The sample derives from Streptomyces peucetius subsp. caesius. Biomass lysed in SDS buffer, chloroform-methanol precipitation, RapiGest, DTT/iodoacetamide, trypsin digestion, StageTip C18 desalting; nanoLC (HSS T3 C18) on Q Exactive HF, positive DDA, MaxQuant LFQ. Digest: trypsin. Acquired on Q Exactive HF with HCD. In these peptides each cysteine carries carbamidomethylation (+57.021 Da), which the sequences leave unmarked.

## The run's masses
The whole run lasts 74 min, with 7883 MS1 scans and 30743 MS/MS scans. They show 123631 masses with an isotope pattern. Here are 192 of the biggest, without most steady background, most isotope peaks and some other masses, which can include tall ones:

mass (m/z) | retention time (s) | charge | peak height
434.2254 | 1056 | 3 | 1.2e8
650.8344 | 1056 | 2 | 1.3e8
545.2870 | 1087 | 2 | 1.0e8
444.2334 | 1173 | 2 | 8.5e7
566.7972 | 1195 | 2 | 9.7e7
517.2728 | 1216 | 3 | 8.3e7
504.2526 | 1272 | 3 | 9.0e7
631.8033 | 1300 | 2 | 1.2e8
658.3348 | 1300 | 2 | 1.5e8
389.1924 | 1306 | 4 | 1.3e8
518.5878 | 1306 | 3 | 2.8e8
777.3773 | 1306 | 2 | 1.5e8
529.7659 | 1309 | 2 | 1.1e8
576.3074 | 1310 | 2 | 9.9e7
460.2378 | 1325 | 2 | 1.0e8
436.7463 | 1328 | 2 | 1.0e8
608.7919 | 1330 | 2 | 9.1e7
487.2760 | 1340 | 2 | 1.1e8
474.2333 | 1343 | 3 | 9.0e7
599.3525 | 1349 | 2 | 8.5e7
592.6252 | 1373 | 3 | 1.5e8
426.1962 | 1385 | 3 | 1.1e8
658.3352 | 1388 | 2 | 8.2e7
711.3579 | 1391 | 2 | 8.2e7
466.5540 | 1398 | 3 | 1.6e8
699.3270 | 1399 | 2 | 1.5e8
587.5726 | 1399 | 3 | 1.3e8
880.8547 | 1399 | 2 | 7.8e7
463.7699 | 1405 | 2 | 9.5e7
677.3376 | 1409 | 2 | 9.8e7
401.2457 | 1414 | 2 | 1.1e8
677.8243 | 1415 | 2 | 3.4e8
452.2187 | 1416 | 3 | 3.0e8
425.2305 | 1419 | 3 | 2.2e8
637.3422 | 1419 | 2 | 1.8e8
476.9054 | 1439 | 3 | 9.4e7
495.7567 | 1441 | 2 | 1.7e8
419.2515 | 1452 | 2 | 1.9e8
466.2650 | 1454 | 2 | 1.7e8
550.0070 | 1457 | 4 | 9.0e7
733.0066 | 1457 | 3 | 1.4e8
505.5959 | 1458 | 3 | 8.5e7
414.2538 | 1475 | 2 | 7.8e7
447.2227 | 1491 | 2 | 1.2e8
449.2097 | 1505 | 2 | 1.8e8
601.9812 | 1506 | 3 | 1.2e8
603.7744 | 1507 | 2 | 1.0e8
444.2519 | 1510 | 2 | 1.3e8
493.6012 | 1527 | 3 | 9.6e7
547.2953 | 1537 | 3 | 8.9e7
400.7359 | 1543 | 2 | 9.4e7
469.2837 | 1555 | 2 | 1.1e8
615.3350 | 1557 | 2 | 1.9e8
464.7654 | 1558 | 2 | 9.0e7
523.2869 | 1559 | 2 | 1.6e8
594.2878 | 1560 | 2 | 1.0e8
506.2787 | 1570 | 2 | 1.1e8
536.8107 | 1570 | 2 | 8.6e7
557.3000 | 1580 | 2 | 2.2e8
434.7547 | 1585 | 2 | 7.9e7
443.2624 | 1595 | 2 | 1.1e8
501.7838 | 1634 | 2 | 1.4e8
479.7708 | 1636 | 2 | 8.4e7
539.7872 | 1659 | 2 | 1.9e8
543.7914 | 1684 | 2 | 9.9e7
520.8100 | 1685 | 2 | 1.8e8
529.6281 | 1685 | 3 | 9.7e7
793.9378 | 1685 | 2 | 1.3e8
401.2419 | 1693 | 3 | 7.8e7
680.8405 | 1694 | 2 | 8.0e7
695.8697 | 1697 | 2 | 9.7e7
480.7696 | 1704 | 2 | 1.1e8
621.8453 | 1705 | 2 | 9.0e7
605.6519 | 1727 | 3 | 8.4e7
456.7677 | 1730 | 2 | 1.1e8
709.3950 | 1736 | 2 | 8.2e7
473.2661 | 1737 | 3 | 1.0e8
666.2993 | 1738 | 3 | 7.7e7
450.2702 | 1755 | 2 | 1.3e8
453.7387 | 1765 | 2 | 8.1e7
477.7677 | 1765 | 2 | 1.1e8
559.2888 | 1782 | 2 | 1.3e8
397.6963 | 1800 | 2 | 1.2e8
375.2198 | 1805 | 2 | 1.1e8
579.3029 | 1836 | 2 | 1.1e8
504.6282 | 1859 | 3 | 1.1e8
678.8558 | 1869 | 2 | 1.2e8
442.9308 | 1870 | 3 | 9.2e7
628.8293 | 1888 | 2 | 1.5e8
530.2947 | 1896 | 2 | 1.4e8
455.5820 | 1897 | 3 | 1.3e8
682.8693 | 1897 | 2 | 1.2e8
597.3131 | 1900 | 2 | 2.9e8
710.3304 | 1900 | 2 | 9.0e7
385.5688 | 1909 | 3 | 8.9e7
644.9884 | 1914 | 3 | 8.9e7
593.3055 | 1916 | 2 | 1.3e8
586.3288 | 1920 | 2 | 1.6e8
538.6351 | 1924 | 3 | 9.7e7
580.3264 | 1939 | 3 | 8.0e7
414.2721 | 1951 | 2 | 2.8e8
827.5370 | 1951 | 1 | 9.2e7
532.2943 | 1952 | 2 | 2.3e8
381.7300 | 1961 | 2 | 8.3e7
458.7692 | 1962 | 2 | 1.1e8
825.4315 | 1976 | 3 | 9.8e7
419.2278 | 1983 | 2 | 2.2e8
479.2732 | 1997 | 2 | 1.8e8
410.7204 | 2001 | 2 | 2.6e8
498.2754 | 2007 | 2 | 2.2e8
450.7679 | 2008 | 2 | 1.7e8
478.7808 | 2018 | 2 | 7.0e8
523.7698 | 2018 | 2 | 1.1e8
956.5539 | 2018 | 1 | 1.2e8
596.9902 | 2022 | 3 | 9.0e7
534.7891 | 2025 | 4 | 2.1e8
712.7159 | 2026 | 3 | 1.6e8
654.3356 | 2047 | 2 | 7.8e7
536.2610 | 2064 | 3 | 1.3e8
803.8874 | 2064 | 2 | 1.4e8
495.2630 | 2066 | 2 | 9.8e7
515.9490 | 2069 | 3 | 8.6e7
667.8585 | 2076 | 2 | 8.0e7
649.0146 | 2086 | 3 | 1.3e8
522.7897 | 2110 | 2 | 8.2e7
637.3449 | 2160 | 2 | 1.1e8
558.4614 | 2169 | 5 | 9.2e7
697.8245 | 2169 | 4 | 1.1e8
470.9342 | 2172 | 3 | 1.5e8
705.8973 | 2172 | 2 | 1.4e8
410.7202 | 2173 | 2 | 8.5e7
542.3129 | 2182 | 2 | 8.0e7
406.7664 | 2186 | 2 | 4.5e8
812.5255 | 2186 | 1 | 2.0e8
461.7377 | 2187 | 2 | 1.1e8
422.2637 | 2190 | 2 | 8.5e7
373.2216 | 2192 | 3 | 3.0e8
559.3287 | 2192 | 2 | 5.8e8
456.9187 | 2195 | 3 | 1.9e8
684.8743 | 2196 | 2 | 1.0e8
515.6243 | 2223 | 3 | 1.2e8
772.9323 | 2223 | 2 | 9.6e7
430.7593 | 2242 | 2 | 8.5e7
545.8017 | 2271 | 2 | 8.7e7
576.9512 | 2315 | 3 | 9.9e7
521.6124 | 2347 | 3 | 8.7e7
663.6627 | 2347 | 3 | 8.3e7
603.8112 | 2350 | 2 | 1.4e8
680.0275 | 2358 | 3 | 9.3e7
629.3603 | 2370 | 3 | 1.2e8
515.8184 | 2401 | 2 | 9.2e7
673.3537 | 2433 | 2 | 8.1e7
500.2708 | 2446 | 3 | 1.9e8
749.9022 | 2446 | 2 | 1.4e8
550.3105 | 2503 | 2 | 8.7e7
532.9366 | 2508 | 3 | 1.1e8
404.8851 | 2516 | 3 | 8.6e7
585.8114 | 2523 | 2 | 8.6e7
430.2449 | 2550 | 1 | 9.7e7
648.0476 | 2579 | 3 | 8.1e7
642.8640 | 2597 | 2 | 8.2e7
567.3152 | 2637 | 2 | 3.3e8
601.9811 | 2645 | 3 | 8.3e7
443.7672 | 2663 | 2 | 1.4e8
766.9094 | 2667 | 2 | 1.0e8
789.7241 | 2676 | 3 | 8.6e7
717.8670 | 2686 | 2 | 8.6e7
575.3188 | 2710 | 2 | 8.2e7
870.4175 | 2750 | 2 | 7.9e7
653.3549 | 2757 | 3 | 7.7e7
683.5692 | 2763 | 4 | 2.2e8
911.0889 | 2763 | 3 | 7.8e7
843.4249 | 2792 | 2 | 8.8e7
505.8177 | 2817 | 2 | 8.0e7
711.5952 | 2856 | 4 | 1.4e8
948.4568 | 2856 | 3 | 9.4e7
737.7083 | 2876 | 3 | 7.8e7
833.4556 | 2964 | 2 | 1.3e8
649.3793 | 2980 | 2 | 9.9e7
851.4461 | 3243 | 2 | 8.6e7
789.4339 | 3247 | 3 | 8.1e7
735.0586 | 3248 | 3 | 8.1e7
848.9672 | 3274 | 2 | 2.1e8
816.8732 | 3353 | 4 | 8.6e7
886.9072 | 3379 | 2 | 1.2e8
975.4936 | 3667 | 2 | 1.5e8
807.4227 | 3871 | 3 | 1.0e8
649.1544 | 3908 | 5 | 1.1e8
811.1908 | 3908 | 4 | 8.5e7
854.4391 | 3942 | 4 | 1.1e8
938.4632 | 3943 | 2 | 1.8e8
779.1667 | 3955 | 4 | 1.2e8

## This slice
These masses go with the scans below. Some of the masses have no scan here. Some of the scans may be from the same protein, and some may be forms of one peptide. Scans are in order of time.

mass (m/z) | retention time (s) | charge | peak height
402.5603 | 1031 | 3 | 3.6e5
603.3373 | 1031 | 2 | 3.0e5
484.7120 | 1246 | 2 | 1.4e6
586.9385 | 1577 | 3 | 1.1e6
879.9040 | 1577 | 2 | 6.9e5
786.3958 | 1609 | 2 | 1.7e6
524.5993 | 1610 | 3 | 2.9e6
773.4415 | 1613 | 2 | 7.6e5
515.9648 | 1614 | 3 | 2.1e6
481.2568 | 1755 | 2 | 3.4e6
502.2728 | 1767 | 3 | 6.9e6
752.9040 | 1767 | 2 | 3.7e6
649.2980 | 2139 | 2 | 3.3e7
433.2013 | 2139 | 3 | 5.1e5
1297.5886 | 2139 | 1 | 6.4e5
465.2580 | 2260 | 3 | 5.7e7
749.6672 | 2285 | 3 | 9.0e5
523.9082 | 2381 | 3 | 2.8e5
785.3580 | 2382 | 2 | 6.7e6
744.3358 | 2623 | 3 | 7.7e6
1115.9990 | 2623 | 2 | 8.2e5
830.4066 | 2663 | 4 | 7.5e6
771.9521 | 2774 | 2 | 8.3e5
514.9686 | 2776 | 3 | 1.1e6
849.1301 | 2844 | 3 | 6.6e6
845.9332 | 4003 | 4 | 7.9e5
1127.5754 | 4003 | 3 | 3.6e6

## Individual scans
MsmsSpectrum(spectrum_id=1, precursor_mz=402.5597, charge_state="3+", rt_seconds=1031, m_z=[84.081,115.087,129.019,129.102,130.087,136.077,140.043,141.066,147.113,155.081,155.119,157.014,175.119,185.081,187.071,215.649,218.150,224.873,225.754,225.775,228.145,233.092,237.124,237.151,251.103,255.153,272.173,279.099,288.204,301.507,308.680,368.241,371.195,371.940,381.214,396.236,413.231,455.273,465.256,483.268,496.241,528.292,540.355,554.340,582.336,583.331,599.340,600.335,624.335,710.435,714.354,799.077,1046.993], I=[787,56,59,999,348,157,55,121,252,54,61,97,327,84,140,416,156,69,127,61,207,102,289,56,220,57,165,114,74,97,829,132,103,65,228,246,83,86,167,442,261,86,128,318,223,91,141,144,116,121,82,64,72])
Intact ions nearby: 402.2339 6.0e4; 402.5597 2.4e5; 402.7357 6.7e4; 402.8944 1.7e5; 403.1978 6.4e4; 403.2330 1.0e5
Fragment assignments: 84.08 = imm. K-NH3, 129.10 = y(1)-H2O, 130.09 = y(1)-NH3, 136.08 = imm. Y, 147.11 = y(1), 218.15 = y(2), 228.15 = b(2), 368.24 = a(4), 381.21 = y(3), 396.24 = b(4), 413.23 = b(8)(2+), 455.27 = a(5), 465.26 = b(5)-H2O, 483.27 = b(5), 496.24 = y(4), 554.34 = a(6), 582.34 = b(6), 624.34 = y(5), 710.44 = b(7)
Ranked matches: {"RAPASVKN(deam)YAK": "very strong, 99%"}
Source protein: Isocitrate dehydrogenase [NADP] (OGH68_02870, A0ABY6I0M4)

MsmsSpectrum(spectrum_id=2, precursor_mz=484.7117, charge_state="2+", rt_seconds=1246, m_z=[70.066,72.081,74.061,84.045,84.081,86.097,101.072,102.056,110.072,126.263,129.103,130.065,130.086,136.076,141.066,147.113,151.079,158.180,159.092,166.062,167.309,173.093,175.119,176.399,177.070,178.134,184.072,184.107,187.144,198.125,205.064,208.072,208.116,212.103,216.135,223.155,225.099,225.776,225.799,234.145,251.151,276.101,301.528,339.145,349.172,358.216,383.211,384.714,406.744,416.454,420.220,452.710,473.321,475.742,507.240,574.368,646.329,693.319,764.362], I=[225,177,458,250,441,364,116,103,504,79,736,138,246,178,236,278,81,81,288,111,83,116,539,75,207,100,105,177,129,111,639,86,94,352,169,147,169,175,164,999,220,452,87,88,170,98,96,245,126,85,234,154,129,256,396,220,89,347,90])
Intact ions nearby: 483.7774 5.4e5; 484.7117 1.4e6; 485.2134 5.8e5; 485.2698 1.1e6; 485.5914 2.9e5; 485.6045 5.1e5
Fragment assignments: 84.08 = imm. K-NH3, 129.10 = y(1)-H2O, 130.09 = y(1)-NH3, 141.07 = b(2)-CH4SO, 147.11 = y(1), 159.09 = imm. W, 177.07 = a(2), 205.06 = b(2), 212.10 = b(3)-CH4SO, 216.14 = y(2)-H2O, 234.15 = y(2), 276.10 = b(3), 349.17 = y(3), 452.71 = p-CH4SO(2+), 507.24 = y(5), 693.32 = y(6), 764.36 = y(7)
Ranked matches: {"M(ox)GAWSADSK": "very strong, 99%"}
Source protein: Isocitrate dehydrogenase [NADP] (OGH68_02870, A0ABY6I0M4)

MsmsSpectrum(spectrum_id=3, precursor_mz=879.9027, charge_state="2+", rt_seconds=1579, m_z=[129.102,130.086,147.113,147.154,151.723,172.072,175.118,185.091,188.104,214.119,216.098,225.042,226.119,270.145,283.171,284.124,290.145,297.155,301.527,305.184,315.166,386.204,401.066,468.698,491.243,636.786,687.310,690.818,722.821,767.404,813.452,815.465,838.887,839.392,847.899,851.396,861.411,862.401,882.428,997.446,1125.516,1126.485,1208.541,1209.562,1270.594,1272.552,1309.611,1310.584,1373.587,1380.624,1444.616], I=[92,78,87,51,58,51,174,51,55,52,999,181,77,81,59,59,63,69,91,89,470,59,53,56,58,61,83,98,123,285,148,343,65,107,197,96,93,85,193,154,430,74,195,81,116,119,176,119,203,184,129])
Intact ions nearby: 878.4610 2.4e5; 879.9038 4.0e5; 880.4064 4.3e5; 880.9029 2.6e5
Fragment assignments: 129.10 = y(1)-H2O, 130.09 = y(1)-NH3, 147.11 = y(1), 188.10 = a(2), 214.12 = internal-NV, 216.10 = b(2), 297.16 = b(3)-H2O, 315.17 = b(3), 386.20 = b(4), 636.79 = y(11)(2+), 687.31 = y(12)(2+), 690.82 = y(13)-CH4SO(2+), 722.82 = y(13)(2+), 767.40 = y(6), 847.90 = p-CH4SO(2+), 882.43 = y(7), 997.45 = y(8), 1125.52 = y(10), 1272.55 = y(11), 1373.59 = y(12), 1444.62 = y(13)
Ranked matches: {"TNVATM(ox)GADDFRSTEK": "very strong, 99%"}
Source protein: Isocitrate dehydrogenase [NADP] (OGH68_02870, A0ABY6I0M4)

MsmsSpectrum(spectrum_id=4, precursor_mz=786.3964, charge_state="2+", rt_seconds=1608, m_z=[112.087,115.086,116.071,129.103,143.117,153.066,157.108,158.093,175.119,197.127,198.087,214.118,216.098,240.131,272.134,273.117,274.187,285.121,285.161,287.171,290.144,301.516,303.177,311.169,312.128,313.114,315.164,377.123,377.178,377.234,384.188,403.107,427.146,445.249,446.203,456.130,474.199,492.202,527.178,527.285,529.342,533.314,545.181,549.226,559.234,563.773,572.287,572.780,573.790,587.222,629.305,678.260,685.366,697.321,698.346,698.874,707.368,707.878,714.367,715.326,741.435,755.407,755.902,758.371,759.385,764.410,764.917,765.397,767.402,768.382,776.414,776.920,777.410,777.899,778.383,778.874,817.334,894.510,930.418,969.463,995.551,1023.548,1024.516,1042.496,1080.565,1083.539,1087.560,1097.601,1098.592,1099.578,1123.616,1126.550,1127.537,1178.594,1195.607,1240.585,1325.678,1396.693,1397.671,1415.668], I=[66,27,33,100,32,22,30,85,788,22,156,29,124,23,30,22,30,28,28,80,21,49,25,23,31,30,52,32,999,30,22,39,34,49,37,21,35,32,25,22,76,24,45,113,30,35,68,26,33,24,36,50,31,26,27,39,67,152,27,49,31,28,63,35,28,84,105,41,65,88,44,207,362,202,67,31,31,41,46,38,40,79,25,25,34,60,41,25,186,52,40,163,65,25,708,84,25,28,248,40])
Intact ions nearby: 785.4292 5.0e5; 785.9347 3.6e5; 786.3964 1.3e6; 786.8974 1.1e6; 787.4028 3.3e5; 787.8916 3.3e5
Fragment assignments: 112.09 = imm. R-NH3, 157.11 = y(1)-H2O, 158.09 = y(1)-NH3, 175.12 = y(1), 197.13 = internal-PV, 198.09 = b(3)-H2O, 214.12 = internal-VN, 216.10 = b(3), 272.13 = y(2)-H2O, 273.12 = y(2)-NH3, 287.17 = a(4), 290.14 = y(2), 311.17 = internal-VNP, 315.16 = b(4), 377.18 = y(3), 474.20 = y(4)-H2O, 492.20 = y(4), 549.23 = y(5), 563.77 = y(10)-NH3(2+), 572.29 = y(10)(2+), 629.31 = y(11)(2+), 678.26 = y(6), 714.37 = y(13)(2+), 817.33 = y(7)-NH3, 894.51 = b(9), 930.42 = y(8)-NH3, 995.55 = a(10), 1023.55 = b(10), 1080.57 = b(11), 1126.55 = y(10)-NH3, 1178.59 = b(12)-NH3, 1195.61 = b(12), 1240.59 = y(11)-NH3, 1397.67 = b(14)
Ranked matches: {"GSAVNPVLREGN(deam)SDR": "very strong, 99%"}
Source protein: Isocitrate dehydrogenase [NADP] (OGH68_02870, A0ABY6I0M4)

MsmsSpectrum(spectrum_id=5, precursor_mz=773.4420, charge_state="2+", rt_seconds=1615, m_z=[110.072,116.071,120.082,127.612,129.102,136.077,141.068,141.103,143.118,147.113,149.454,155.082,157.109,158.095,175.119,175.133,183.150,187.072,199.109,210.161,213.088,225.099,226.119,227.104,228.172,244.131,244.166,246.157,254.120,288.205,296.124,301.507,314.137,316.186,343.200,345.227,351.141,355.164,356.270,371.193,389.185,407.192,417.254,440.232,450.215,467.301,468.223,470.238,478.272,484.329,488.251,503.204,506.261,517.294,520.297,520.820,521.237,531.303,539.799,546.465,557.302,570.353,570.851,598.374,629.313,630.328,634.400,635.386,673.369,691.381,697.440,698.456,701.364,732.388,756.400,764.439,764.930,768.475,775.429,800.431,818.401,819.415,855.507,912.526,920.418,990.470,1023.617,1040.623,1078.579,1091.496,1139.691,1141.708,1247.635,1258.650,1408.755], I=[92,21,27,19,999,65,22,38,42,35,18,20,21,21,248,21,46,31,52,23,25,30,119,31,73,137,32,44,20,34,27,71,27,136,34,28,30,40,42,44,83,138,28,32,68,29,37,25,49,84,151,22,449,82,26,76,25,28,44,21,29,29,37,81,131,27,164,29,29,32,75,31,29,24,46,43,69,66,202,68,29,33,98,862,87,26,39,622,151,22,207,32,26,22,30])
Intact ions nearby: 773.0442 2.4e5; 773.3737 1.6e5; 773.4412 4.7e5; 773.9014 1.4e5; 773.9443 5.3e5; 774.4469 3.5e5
Fragment assignments: 136.08 = imm. Y, 157.11 = y(1)-H2O, 158.10 = y(1)-NH3, 175.12 = y(1), 228.17 = internal-KV, 244.13 = internal-DK, 288.21 = y(2), 343.20 = internal-DKV, 356.27 = internal-KVK, 389.19 = b(3)-H2O, 407.19 = b(3), 467.30 = y(4)-NH3, 484.33 = y(4), 488.25 = b(4)-H2O, 506.26 = b(4), 520.82 = y(10)(2+), 570.35 = y(11)(2+), 570.85 = y(11)(2+)+i, 598.37 = y(5), 634.40 = y(12)(2+), 673.37 = b(6)-H2O, 691.38 = b(6), 697.44 = y(6), 764.44 = p-H2O(2+), 764.93 = p-NH3(2+), 768.48 = y(7), 855.51 = y(8), 912.53 = y(9), 1040.62 = y(10), 1139.69 = y(11)
Ranked matches: {"YDKVKGSAVNPVLR": "very strong, 99%"}
Source protein: Isocitrate dehydrogenase [NADP] (OGH68_02870, A0ABY6I0M4)

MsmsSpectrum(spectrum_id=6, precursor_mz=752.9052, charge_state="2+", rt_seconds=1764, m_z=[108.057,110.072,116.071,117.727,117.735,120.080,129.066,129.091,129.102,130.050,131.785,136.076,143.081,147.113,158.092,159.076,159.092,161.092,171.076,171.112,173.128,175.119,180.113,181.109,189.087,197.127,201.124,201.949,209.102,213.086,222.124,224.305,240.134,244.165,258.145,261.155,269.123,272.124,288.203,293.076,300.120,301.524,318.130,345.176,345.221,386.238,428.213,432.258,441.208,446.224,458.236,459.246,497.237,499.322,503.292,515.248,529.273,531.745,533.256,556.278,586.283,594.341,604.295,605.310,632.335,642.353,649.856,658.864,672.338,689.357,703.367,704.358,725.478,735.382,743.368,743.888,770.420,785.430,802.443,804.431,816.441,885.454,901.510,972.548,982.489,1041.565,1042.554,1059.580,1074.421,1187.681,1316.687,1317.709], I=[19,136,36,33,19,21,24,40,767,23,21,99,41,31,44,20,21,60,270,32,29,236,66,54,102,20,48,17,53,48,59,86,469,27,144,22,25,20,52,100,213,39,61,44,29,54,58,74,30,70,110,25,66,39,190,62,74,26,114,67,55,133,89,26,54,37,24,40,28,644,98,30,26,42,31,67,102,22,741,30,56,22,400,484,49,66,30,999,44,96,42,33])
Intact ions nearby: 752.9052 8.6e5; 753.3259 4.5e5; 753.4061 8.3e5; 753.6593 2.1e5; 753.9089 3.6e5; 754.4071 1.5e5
Fragment assignments: 129.07 = internal-AG, 158.09 = y(1)-NH3, 159.08 = internal-SA, 161.09 = a(2), 171.08 = b(2)-H2O, 171.11 = internal-AV, 173.13 = internal-SL-CO, 175.12 = y(1), 189.09 = b(2), 201.12 = internal-SL, 240.13 = internal-EK-H2O, 258.15 = internal-EK, 288.20 = y(2), 300.12 = b(3)-H2O, 318.13 = b(3), 345.18 = internal-EKS, 386.24 = internal-KSAV, 428.21 = b(4)-H2O, 432.26 = y(4), 446.22 = b(4), 503.29 = y(5), 515.25 = b(5)-H2O, 533.26 = b(5), 586.28 = b(6)-H2O, 594.34 = y(12)(2+), 604.30 = b(6), 632.34 = y(6), 649.86 = y(13)-H2O(2+), 658.86 = y(13)(2+), 672.34 = y(7)-NH3, 689.36 = y(7), 703.37 = b(7), 802.44 = y(8), 816.44 = b(8), 901.51 = y(9), 972.55 = y(10), 1041.57 = y(11)-H2O, 1042.55 = y(11)-NH3, 1059.58 = y(11), 1187.68 = y(12)
Ranked matches: {"STEKSAVIGEAGSLR": "very strong, 99%"}
Source protein: Isocitrate dehydrogenase [NADP] (OGH68_02870, A0ABY6I0M4)

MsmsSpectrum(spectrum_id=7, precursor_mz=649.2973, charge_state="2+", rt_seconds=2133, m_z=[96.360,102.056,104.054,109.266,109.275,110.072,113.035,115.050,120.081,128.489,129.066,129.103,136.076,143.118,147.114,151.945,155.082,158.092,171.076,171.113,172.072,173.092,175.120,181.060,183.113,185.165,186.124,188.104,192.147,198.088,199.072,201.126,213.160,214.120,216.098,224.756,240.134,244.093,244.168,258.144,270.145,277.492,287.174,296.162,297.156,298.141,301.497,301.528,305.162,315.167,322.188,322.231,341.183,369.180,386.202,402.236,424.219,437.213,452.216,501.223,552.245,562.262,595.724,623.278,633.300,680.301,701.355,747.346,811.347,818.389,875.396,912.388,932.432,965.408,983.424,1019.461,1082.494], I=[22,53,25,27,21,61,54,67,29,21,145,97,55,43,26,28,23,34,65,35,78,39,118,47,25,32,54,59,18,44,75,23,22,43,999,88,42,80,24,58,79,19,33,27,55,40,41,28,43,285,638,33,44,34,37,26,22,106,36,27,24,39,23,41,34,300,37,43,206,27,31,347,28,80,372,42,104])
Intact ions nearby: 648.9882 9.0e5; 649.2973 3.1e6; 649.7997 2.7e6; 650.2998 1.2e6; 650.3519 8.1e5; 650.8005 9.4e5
Against scan 3, this peptide measures about 461.21 Da lighter. Recurring here: scan 3's b(2), b(3) and b(4). Moved by the same mass: that scan's y(11) to 811.35 (y(7) here), y(12) to 912.39 (y(8) here), y(13) to 983.42 (y(9) here).
Fragment assignments: 104.05 = imm. M, 120.08 = imm. F, 129.07 = internal-GA, 143.12 = internal-VA-CO, 155.08 = internal-AT-H2O, 158.09 = y(1)-NH3, 171.11 = internal-VA, 173.09 = internal-AT, 175.12 = y(1), 186.12 = internal-NV-CO, 188.10 = a(2), 198.09 = b(2)-H2O, 199.07 = b(2)-NH3, 214.12 = internal-NV, 216.10 = b(2), 244.09 = internal-GAD, 287.17 = a(3), 297.16 = b(3)-H2O, 298.14 = b(3)-NH3, 305.16 = y(2)-NH3, 315.17 = b(3), 322.19 = y(2), 369.18 = b(4)-NH3, 386.20 = b(4), 437.21 = y(3), 552.25 = y(4), 623.28 = y(5), 680.30 = y(6), 811.35 = y(7), 912.39 = y(8), 965.41 = y(9)-H2O, 983.42 = y(9), 1082.49 = y(10)
Ranked matches: {"TNVATMGADDFR": "very strong, 99%"}
Source protein: Isocitrate dehydrogenase [NADP] (OGH68_02870, A0ABY6I0M4)

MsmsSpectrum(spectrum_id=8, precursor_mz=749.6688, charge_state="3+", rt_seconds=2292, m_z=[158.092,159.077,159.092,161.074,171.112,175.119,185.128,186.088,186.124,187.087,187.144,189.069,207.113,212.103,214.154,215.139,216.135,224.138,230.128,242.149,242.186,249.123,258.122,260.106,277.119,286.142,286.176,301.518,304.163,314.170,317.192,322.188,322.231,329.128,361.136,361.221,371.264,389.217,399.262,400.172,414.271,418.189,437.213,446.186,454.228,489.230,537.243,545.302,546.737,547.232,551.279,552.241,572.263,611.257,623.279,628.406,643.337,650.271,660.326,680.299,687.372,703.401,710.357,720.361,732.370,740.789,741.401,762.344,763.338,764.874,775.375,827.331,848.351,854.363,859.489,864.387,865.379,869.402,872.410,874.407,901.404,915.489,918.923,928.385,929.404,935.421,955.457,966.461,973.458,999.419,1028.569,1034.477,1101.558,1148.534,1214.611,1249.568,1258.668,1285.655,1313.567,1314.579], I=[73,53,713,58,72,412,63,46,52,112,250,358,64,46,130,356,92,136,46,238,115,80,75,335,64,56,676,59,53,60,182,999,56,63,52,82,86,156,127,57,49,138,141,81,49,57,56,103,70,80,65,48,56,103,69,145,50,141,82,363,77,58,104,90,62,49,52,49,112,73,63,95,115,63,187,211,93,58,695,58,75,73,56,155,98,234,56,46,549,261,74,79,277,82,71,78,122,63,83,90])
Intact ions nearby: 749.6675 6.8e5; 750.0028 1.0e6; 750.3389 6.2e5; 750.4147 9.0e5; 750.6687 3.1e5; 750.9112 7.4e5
Compared with scan 7, this peptide measures about 949.40 Da heavier. Recurring here: scan 7's y(1), y(2), y(3), y(4), y(5) and y(6).
Fragment assignments: 158.09 = y(1)-NH3, 159.09 = imm. W, 161.07 = a(2), 175.12 = y(1), 189.07 = b(2), 260.11 = b(3), 322.19 = y(2), 361.14 = internal-SADS, 418.19 = a(4), 437.21 = y(3), 446.19 = b(4), 552.24 = y(4), 623.28 = y(5), 680.30 = y(6), 763.34 = y(7)-CH4SO, 827.33 = y(7), 864.39 = y(8)-CH4SO, 869.40 = y(17)-CH4SO(2+), 901.40 = y(17)(2+), 928.39 = y(8), 935.42 = y(9)-CH4SO, 999.42 = y(9), 1148.53 = y(11)-CH4SO
Ranked matches: {"MGAWSADSKTNVATM(ox)GADDFR": "very strong, 99%"}
Source protein: Isocitrate dehydrogenase [NADP] (OGH68_02870, A0ABY6I0M4)
Further peaks fit a co-eluting peptide: TLALKTPDDLDAAR, charge 2, m/z 750.41; its peaks: 215.14 = b(2), 286.18 = b(3), 317.19 = y(3), 399.26 = b(4), 545.30 = y(5), 628.41 = b(6), 872.41 = y(8), 973.46 = y(9), 1101.56 = y(10)

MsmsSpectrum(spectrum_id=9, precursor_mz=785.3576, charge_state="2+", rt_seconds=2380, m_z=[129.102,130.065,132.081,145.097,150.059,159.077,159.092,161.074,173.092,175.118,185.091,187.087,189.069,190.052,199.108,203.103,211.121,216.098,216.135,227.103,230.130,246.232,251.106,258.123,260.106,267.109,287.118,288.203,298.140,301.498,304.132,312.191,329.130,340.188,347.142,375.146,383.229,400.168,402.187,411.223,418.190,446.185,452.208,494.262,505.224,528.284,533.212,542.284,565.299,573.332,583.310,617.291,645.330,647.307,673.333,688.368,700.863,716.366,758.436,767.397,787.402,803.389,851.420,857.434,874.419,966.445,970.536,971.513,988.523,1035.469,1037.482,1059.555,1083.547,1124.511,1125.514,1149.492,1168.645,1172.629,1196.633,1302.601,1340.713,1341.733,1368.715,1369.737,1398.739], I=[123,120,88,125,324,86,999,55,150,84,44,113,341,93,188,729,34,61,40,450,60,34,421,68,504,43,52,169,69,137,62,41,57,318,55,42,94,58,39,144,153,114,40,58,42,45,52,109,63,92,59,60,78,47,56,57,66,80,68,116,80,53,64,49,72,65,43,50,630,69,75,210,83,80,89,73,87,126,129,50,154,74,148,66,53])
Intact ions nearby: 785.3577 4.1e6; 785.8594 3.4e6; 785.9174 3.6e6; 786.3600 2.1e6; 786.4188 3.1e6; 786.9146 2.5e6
Relative to scan 8, the neutral mass is about 677.28 Da lighter. Recurring here: that scan's b(2), b(3) and b(4). Moved by the same mass: scan 8's y(8) to 251.11 (y(2) here).
Fragment assignments: 150.06 = y(1), 159.09 = imm. W, 161.07 = a(2), 189.07 = b(2), 251.11 = y(2), 260.11 = b(3), 304.13 = y(3)-H2O, 418.19 = a(4), 446.19 = b(4), 505.22 = a(5), 533.21 = b(5), 851.42 = y(8), 966.45 = y(9), 1035.47 = b(10), 1037.48 = y(10), 1124.51 = y(11), 1125.51 = y(11)+i, 1149.49 = b(11), 1302.60 = b(13)-NH3
Ranked matches: {"MGAWSADSKTNVATM": "very strong, 99%"}
Source protein: Isocitrate dehydrogenase [NADP] (OGH68_02870, A0ABY6I0M4)

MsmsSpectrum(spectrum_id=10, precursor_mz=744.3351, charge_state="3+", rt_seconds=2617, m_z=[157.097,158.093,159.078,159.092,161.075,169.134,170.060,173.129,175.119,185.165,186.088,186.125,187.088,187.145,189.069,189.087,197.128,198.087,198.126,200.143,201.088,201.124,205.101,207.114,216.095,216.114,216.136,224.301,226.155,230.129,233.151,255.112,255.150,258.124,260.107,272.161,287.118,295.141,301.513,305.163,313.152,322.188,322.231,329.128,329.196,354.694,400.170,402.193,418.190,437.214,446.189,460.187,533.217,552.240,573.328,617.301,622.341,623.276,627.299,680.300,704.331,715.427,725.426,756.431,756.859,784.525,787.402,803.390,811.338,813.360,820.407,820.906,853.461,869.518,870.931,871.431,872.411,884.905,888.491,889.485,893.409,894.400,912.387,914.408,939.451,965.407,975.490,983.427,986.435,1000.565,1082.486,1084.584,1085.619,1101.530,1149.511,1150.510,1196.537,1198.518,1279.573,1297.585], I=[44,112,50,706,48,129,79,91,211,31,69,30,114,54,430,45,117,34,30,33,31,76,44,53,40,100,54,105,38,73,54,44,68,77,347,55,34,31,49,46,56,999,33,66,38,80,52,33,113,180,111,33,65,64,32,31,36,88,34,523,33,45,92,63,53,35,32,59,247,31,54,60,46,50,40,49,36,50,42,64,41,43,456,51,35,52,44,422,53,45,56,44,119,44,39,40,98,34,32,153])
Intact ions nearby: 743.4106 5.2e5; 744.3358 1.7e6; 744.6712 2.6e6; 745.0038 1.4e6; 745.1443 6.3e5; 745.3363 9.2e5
Against scan 8, the neutral mass is about 16.00 Da lighter. Recurring here: scan 8's b(3), b(4), y(1), y(2), y(3), y(4), y(5) and y(6). Shifted by that mass, divided by the ion's charge: scan 8's y(7) to 811.34, y(8) to 912.39, y(9) to 983.43, y(17)(2+) to 893.41.
Fragment assignments: 158.09 = y(1)-NH3, 159.08 = internal-SA, 159.09 = imm. W, 161.08 = a(2), 175.12 = y(1), 189.07 = b(2), 216.14 = internal-SK, 230.13 = internal-AW-CO, 258.12 = internal-AW, 260.11 = b(3), 272.16 = internal-VAT, 305.16 = y(2)-NH3, 322.19 = y(2), 418.19 = a(4), 437.21 = y(3), 446.19 = b(4), 533.22 = b(5), 552.24 = y(4), 623.28 = y(5), 680.30 = y(6), 704.33 = y(13)-H2O(2+), 756.86 = y(14)(2+), 811.34 = y(7), 884.91 = y(17)-NH3(2+), 893.41 = y(17)(2+), 912.39 = y(8), 965.41 = y(9)-H2O, 983.43 = y(9), 1082.49 = y(10), 1149.51 = b(11), 1150.51 = b(11)+i, 1196.54 = y(11), 1279.57 = y(12)-H2O, 1297.59 = y(12)
Ranked matches: {"MGAWSADSKTNVATMGADDFR": "very strong, 99%"}
Source protein: Isocitrate dehydrogenase [NADP] (OGH68_02870, A0ABY6I0M4)

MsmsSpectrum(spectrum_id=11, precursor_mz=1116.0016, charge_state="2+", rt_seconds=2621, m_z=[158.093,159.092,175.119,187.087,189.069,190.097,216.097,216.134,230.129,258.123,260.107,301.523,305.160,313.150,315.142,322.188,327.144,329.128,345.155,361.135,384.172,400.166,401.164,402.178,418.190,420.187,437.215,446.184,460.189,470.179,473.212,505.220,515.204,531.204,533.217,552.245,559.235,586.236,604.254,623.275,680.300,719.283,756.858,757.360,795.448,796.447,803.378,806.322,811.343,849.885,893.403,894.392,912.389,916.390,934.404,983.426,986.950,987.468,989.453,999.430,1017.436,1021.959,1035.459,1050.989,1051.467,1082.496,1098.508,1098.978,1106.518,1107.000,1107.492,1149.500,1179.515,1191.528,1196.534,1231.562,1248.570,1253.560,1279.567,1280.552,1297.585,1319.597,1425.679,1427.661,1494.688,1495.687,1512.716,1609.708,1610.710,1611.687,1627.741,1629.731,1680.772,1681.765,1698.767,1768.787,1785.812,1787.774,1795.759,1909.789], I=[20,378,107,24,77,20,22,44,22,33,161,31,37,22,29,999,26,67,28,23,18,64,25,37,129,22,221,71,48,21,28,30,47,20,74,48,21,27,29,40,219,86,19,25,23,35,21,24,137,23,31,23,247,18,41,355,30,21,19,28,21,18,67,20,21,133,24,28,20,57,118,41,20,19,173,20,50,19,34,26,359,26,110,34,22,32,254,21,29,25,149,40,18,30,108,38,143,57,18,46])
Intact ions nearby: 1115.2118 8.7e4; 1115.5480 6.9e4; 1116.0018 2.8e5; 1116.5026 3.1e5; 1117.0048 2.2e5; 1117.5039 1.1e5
The same neutral mass as scan 10, in a different charge state and at about the same time. Shared peaks include scan 10's y(7), y(8), y(9), y(10), y(11), y(12), y(14)(2+) and y(17)(2+).
Fragment assignments: 158.09 = y(1)-NH3, 159.09 = imm. W, 175.12 = y(1), 189.07 = b(2), 216.10 = internal-TN, 216.13 = internal-SK, 230.13 = internal-AW-CO, 258.12 = internal-AW, 260.11 = b(3), 305.16 = y(2)-NH3, 322.19 = y(2), 327.14 = internal-AWS-H2O, 345.16 = internal-AWS, 361.14 = internal-SADS, 402.18 = internal-GAWS, 418.19 = a(4), 420.19 = y(3)-NH3, 437.22 = y(3), 446.18 = b(4), 505.22 = a(5), 515.20 = b(5)-H2O, 533.22 = b(5), 552.25 = y(4), 586.24 = b(6)-H2O, 604.25 = b(6), 623.28 = y(5), 680.30 = y(6), 719.28 = b(7), 756.86 = y(14)(2+), 757.36 = y(14)(2+)+i, 806.32 = b(8), 811.34 = y(7), 849.89 = y(16)(2+), 893.40 = y(17)(2+), 912.39 = y(8), 916.39 = b(9)-H2O, 934.40 = b(9), 983.43 = y(9), 1017.44 = b(10)-H2O, 1021.96 = y(19)(2+), 1035.46 = b(10), 1082.50 = y(10), 1107.00 = p-H2O(2+), 1107.49 = p-NH3(2+), 1149.50 = b(11), 1179.52 = y(11)-NH3, 1196.53 = y(11), 1248.57 = b(12), 1279.57 = y(12)-H2O, 1280.55 = y(12)-NH3, 1297.59 = y(12), 1319.60 = b(13), 1425.68 = y(13), 1494.69 = y(14)-H2O, 1495.69 = y(14)-NH3, 1512.72 = y(14), 1609.71 = y(15)-H2O, 1610.71 = y(15)-NH3, 1627.74 = y(15), 1680.77 = y(16)-H2O, 1681.77 = y(16)-NH3, 1698.77 = y(16), 1768.79 = y(17)-NH3, 1785.81 = y(17), 1909.79 = b(19)
Ranked matches: {"MGAWSADSKTNVATMGADDFR": "very strong, 99%"}
Source protein: Isocitrate dehydrogenase [NADP] (OGH68_02870, A0ABY6I0M4)

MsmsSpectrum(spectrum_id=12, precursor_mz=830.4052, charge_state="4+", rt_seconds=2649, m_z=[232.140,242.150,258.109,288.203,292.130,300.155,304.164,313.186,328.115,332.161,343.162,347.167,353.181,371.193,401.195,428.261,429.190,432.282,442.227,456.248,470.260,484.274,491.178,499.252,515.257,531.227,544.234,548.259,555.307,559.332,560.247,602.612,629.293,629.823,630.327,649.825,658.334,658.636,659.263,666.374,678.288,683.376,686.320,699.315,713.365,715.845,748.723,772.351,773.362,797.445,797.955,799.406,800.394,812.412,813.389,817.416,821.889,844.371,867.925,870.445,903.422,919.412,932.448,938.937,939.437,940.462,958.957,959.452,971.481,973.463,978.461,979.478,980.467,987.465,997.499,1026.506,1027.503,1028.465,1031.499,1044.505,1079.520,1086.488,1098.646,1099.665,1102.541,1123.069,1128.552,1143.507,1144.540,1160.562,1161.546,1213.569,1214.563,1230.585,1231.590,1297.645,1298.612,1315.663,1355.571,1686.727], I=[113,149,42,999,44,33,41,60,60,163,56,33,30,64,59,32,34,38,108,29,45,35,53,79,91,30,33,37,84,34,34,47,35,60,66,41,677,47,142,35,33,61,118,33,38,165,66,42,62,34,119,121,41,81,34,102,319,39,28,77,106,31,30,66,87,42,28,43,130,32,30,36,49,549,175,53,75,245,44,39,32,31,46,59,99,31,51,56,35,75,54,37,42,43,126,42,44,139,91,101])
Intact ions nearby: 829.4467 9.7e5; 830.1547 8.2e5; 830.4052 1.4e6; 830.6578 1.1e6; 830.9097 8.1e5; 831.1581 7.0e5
Fragment assignments: no ion series assigned
Ranked matches: no reliable match

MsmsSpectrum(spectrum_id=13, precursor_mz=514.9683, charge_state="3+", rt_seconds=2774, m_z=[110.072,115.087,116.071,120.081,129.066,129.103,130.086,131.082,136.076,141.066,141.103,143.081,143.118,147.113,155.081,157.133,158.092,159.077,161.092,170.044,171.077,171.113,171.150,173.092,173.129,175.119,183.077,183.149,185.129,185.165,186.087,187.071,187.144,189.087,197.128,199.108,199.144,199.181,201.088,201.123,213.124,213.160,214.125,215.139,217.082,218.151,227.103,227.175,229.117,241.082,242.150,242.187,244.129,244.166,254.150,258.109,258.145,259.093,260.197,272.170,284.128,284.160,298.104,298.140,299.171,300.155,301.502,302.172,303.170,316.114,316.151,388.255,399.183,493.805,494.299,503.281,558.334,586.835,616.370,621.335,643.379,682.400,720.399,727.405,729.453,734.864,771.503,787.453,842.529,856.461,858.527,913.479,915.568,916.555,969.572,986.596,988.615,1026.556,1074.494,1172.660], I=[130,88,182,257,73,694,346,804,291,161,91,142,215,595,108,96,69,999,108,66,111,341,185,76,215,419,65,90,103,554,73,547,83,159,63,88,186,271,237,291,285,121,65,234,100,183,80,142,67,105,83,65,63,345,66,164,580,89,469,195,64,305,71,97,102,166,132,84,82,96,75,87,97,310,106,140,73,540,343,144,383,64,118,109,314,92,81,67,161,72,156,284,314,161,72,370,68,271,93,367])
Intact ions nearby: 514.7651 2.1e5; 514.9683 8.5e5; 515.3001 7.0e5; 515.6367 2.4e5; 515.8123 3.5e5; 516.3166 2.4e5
Fragment assignments: 129.10 = y(1)-H2O, 130.09 = y(1)-NH3, 131.08 = a(2), 141.07 = b(2)-H2O, 147.11 = y(1), 159.08 = b(2), 242.19 = y(2)-H2O, 258.11 = internal-GEA, 258.15 = b(3), 260.20 = y(2), 300.16 = internal-IGE, 493.81 = y(9)(2+), 558.33 = y(10)(2+), 586.84 = y(11)(2+), 643.38 = y(12)(2+), 771.50 = y(6), 858.53 = y(7), 915.57 = y(8), 969.57 = y(9)-NH3, 986.60 = y(9), 1172.66 = y(11)
Ranked matches: {"SAVIGEAGSLRIELK": "very strong, 99%"}
Source protein: Isocitrate dehydrogenase [NADP] (OGH68_02870, A0ABY6I0M4)

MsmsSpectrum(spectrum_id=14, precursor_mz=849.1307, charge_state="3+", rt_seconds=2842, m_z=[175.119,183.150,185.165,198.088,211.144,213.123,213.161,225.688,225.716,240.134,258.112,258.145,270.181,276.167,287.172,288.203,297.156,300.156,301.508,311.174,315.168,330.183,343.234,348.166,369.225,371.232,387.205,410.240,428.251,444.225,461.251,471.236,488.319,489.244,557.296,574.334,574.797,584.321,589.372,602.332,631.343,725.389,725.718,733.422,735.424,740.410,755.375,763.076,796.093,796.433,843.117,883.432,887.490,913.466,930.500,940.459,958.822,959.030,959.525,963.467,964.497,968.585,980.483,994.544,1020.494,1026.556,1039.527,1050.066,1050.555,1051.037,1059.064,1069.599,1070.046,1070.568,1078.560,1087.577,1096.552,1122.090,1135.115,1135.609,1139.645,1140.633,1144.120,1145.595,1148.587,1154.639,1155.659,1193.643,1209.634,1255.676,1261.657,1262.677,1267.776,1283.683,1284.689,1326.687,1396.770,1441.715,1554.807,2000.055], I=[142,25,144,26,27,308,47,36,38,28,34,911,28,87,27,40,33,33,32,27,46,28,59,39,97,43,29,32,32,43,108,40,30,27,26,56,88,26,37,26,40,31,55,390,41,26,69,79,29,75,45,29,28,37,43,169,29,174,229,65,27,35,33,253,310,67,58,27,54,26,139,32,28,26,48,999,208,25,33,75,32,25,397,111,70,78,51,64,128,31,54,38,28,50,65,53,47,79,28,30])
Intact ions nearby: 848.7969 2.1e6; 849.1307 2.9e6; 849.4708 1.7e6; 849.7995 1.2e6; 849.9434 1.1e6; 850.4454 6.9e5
Fragment assignments: 175.12 = y(1), 185.17 = internal-VI-CO, 213.16 = internal-VI, 240.13 = b(3)-H2O, 258.15 = b(3), 270.18 = internal-VIG, 288.20 = y(2), 300.16 = internal-IGE, 343.23 = a(4), 371.23 = b(4), 410.24 = b(5)-H2O, 428.25 = b(5), 488.32 = y(4), 557.30 = b(6), 574.80 = y(11)(2+), 589.37 = y(5), 631.34 = y(12)(2+), 733.42 = y(7), 763.08 = y(22)(3+), 843.12 = p-NH3(3+), 930.50 = y(17)(2+), 959.03 = y(18)(2+), 959.53 = y(18)(2+)+i, 963.47 = y(9), 994.54 = y(19)(2+), 1020.49 = y(10), 1050.07 = y(20)-H2O(2+), 1050.56 = y(20)-NH3(2+), 1059.06 = y(20)(2+), 1070.57 = b(22)-H2O(2+), 1078.56 = y(21)-H2O(2+), 1087.58 = y(21)(2+), 1135.12 = y(22)-H2O(2+), 1135.61 = y(22)-NH3(2+), 1144.12 = y(22)(2+), 1148.59 = y(11), 1154.64 = b(12), 1193.64 = y(23)(2+), 1261.66 = y(12), 1283.68 = b(13), 1284.69 = b(13)+i, 1396.77 = b(14)
Ranked matches: {"SAVIGEAGSLRIELKGDDGSTTVLR at M+1": "very strong, 99%"}
Source protein: Isocitrate dehydrogenase [NADP] (OGH68_02870, A0ABY6I0M4)

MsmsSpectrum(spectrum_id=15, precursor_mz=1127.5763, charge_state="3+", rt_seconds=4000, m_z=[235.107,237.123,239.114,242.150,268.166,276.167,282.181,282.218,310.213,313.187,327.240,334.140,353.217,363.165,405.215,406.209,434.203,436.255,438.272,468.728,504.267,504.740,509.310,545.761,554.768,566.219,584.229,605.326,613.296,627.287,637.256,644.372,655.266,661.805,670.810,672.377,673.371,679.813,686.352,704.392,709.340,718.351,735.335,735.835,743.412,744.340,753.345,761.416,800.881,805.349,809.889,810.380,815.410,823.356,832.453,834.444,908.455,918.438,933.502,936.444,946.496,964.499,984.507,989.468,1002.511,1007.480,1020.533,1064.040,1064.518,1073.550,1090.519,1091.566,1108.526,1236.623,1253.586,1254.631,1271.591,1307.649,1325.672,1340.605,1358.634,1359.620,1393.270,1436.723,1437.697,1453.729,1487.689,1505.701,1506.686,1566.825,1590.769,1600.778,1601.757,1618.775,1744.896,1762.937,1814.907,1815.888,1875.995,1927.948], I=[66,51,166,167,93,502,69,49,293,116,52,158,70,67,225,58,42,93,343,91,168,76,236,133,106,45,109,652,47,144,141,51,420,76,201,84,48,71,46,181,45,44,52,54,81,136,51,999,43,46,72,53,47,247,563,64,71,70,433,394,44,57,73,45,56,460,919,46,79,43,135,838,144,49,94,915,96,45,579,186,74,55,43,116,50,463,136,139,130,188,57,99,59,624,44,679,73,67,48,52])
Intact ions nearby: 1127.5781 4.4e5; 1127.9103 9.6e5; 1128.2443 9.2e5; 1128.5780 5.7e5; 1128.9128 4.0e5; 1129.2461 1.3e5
Fragment assignments: 235.11 = internal-SF, 239.11 = b(2), 242.15 = internal-IQ, 276.17 = y(2), 282.18 = internal-PAL, 310.21 = internal-LPV, 313.19 = internal-IQA, 353.22 = internal-APAL, 363.17 = internal-QAY, 405.22 = y(3), 434.20 = internal-QAYA, 438.27 = internal-PVIQ, 468.73 = b(9)(2+), 509.31 = internal-PVIQA, 545.76 = b(11)-H2O(2+), 554.77 = b(11)(2+), 566.22 = b(5)-H2O, 584.23 = b(5), 605.33 = y(5), 627.29 = b(12)-H2O(2+), 637.26 = b(6)-H2O, 655.27 = b(6), 670.81 = b(13)-H2O(2+), 679.81 = b(13)(2+), 704.39 = y(6), 743.41 = y(7)-H2O, 744.34 = b(14)-H2O(2+), 753.35 = b(14)(2+), 761.42 = y(7), 800.88 = b(15)-H2O(2+), 805.35 = b(8)-H2O, 809.89 = b(15)(2+), 823.36 = b(8), 832.45 = y(8), 918.44 = b(9)-H2O, 933.50 = y(9), 936.44 = b(9), 964.50 = b(18)(2+), 989.47 = b(10)-H2O, 1002.51 = y(10)-H2O, 1007.48 = b(10), 1020.53 = y(10), 1064.04 = b(20)(2+), 1073.55 = y(11)-H2O, 1090.52 = b(11)-H2O, 1091.57 = y(11), 1108.53 = b(11), 1236.62 = y(12)-H2O, 1253.59 = b(12)-H2O, 1254.63 = y(12), 1271.59 = b(12), 1307.65 = y(13)-H2O, 1325.67 = y(13), 1340.61 = b(13)-H2O, 1358.63 = b(13), 1453.73 = y(14), 1487.69 = b(14)-H2O, 1505.70 = b(14), 1566.83 = y(15), 1600.78 = b(15)-H2O, 1618.78 = b(15), 1762.94 = y(17), 1814.91 = b(17), 1876.00 = y(18)
Ranked matches: {"THTDEAPALATYSFLPVIQAYASTAGVTVETR": "very strong, 99%"}
Source protein: Isocitrate dehydrogenase [NADP] (OGH68_02870, A0ABY6I0M4)

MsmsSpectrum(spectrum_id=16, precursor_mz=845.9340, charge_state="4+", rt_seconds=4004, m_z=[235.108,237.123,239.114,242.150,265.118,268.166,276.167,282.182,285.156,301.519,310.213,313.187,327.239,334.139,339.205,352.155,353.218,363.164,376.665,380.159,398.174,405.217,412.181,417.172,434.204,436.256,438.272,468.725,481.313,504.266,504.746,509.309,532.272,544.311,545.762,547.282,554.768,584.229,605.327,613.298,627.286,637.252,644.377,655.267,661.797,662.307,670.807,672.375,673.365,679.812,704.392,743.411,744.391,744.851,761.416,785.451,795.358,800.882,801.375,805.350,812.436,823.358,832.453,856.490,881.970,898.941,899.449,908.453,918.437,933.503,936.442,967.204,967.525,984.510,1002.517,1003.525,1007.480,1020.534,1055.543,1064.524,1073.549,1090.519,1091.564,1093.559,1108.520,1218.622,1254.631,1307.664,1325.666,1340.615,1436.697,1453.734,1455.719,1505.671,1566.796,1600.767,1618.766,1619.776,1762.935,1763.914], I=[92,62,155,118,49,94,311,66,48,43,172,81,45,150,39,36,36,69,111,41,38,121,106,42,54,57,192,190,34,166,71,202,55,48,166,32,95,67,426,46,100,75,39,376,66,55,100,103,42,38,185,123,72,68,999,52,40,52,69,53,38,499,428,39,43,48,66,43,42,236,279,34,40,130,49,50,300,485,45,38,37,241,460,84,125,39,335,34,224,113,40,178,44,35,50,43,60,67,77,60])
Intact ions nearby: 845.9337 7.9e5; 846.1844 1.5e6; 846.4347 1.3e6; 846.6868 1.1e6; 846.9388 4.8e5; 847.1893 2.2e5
Same neutral mass as scan 15, at another charge and at about the same time. Shared peaks include that scan's y(9), y(10), y(11), y(12), y(13), y(14), y(15) and y(17).
Fragment assignments: 235.11 = internal-SF, 237.12 = internal-TY-CO, 239.11 = b(2), 242.15 = internal-IQ, 265.12 = internal-TY, 276.17 = y(2), 282.18 = internal-PAL, 310.21 = internal-LPV, 313.19 = internal-IQA, 353.22 = internal-APAL, 363.16 = internal-QAY, 376.67 = b(7)(2+), 380.16 = internal-YSF-H2O, 398.17 = internal-YSF, 412.18 = b(8)(2+), 434.20 = internal-QAYA, 438.27 = internal-PVIQ, 468.73 = b(9)(2+), 509.31 = internal-PVIQA, 545.76 = b(11)-H2O(2+), 554.77 = b(11)(2+), 584.23 = b(5), 605.33 = y(5), 627.29 = b(12)-H2O(2+), 637.25 = b(6)-H2O, 655.27 = b(6), 670.81 = b(13)-H2O(2+), 672.38 = internal-PVIQAY, 679.81 = b(13)(2+), 704.39 = y(6), 743.41 = y(7)-H2O, 744.39 = y(7)-NH3, 761.42 = y(7), 795.36 = a(8), 800.88 = b(15)-H2O(2+), 805.35 = b(8)-H2O, 823.36 = b(8), 832.45 = y(8), 881.97 = y(17)(2+), 898.94 = b(17)-H2O(2+), 899.45 = b(17)-H2O(2+)+i, 908.45 = a(9), 918.44 = b(9)-H2O, 933.50 = y(9), 936.44 = b(9), 1002.52 = y(10)-H2O, 1003.53 = y(10)-H2O+i, 1007.48 = b(10), 1020.53 = y(10), 1073.55 = y(11)-H2O, 1090.52 = b(11)-H2O, 1091.56 = y(11), 1108.52 = b(11), 1254.63 = y(12), 1307.66 = y(13)-H2O, 1325.67 = y(13), 1340.62 = b(13)-H2O, 1436.70 = y(14)-NH3, 1453.73 = y(14), 1505.67 = b(14), 1566.80 = y(15), 1600.77 = b(15)-H2O, 1618.77 = b(15), 1619.78 = b(15)+i, 1762.94 = y(17)
Ranked matches: {"THTDEAPALATYSFLPVIQAYASTAGVTVETR": "very strong, 99%"}
Source protein: Isocitrate dehydrogenase [NADP] (OGH68_02870, A0ABY6I0M4)

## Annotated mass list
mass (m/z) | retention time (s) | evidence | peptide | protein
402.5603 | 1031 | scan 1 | RAPASVKN(deam)YAK | Isocitrate dehydrogenase [NADP] (A0ABY6I0M4)
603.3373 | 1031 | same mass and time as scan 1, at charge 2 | RAPASVKN(deam)YAK | Isocitrate dehydrogenase [NADP] (A0ABY6I0M4)
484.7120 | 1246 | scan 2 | M(ox)GAWSADSK | Isocitrate dehydrogenase [NADP] (A0ABY6I0M4)
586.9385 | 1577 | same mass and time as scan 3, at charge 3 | TNVATM(ox)GADDFRSTEK | Isocitrate dehydrogenase [NADP] (A0ABY6I0M4)
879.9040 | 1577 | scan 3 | TNVATM(ox)GADDFRSTEK | Isocitrate dehydrogenase [NADP] (A0ABY6I0M4)
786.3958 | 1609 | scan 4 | GSAVNPVLREGN(deam)SDR | Isocitrate dehydrogenase [NADP] (A0ABY6I0M4)
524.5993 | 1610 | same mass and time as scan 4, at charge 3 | GSAVNPVLREGN(deam)SDR | Isocitrate dehydrogenase [NADP] (A0ABY6I0M4)
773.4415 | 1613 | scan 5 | YDKVKGSAVNPVLR | Isocitrate dehydrogenase [NADP] (A0ABY6I0M4)
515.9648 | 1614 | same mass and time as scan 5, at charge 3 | YDKVKGSAVNPVLR | Isocitrate dehydrogenase [NADP] (A0ABY6I0M4)
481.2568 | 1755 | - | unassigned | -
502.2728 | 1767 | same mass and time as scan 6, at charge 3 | STEKSAVIGEAGSLR | Isocitrate dehydrogenase [NADP] (A0ABY6I0M4)
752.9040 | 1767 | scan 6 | STEKSAVIGEAGSLR | Isocitrate dehydrogenase [NADP] (A0ABY6I0M4)
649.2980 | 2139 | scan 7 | TNVATMGADDFR | Isocitrate dehydrogenase [NADP] (A0ABY6I0M4)
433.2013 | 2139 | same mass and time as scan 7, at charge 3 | TNVATMGADDFR | Isocitrate dehydrogenase [NADP] (A0ABY6I0M4)
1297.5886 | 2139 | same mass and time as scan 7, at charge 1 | TNVATMGADDFR | Isocitrate dehydrogenase [NADP] (A0ABY6I0M4)
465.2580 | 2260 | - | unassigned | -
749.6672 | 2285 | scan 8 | MGAWSADSKTNVATM(ox)GADDFR | Isocitrate dehydrogenase [NADP] (A0ABY6I0M4)
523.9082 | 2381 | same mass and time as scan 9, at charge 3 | MGAWSADSKTNVATM | Isocitrate dehydrogenase [NADP] (A0ABY6I0M4)
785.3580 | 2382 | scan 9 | MGAWSADSKTNVATM | Isocitrate dehydrogenase [NADP] (A0ABY6I0M4)
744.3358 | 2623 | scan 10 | MGAWSADSKTNVATMGADDFR | Isocitrate dehydrogenase [NADP] (A0ABY6I0M4)
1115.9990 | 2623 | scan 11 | MGAWSADSKTNVATMGADDFR | Isocitrate dehydrogenase [NADP] (A0ABY6I0M4)
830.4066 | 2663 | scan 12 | unassigned | -
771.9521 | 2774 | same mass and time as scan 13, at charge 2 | SAVIGEAGSLRIELK | Isocitrate dehydrogenase [NADP] (A0ABY6I0M4)
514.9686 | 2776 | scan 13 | SAVIGEAGSLRIELK | Isocitrate dehydrogenase [NADP] (A0ABY6I0M4)
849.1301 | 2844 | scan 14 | SAVIGEAGSLRIELKGDDGSTTVLR at M+1 | Isocitrate dehydrogenase [NADP] (A0ABY6I0M4)
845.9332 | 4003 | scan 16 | THTDEAPALATYSFLPVIQAYASTAGVTVETR | Isocitrate dehydrogenase [NADP] (A0ABY6I0M4)
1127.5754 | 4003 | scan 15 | THTDEAPALATYSFLPVIQAYASTAGVTVETR | Isocitrate dehydrogenase [NADP] (A0ABY6I0M4)

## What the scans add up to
- Scans 1, 2, 3, 4, 5, 6, 7, 8, 9, 10, 11, 13, 14, 15 and 16: 12 peptides of Isocitrate dehydrogenase [NADP] (OGH68_02870, A0ABY6I0M4). These scans cover residues 9-40, 126-156 and 162-211 of its 739 residues.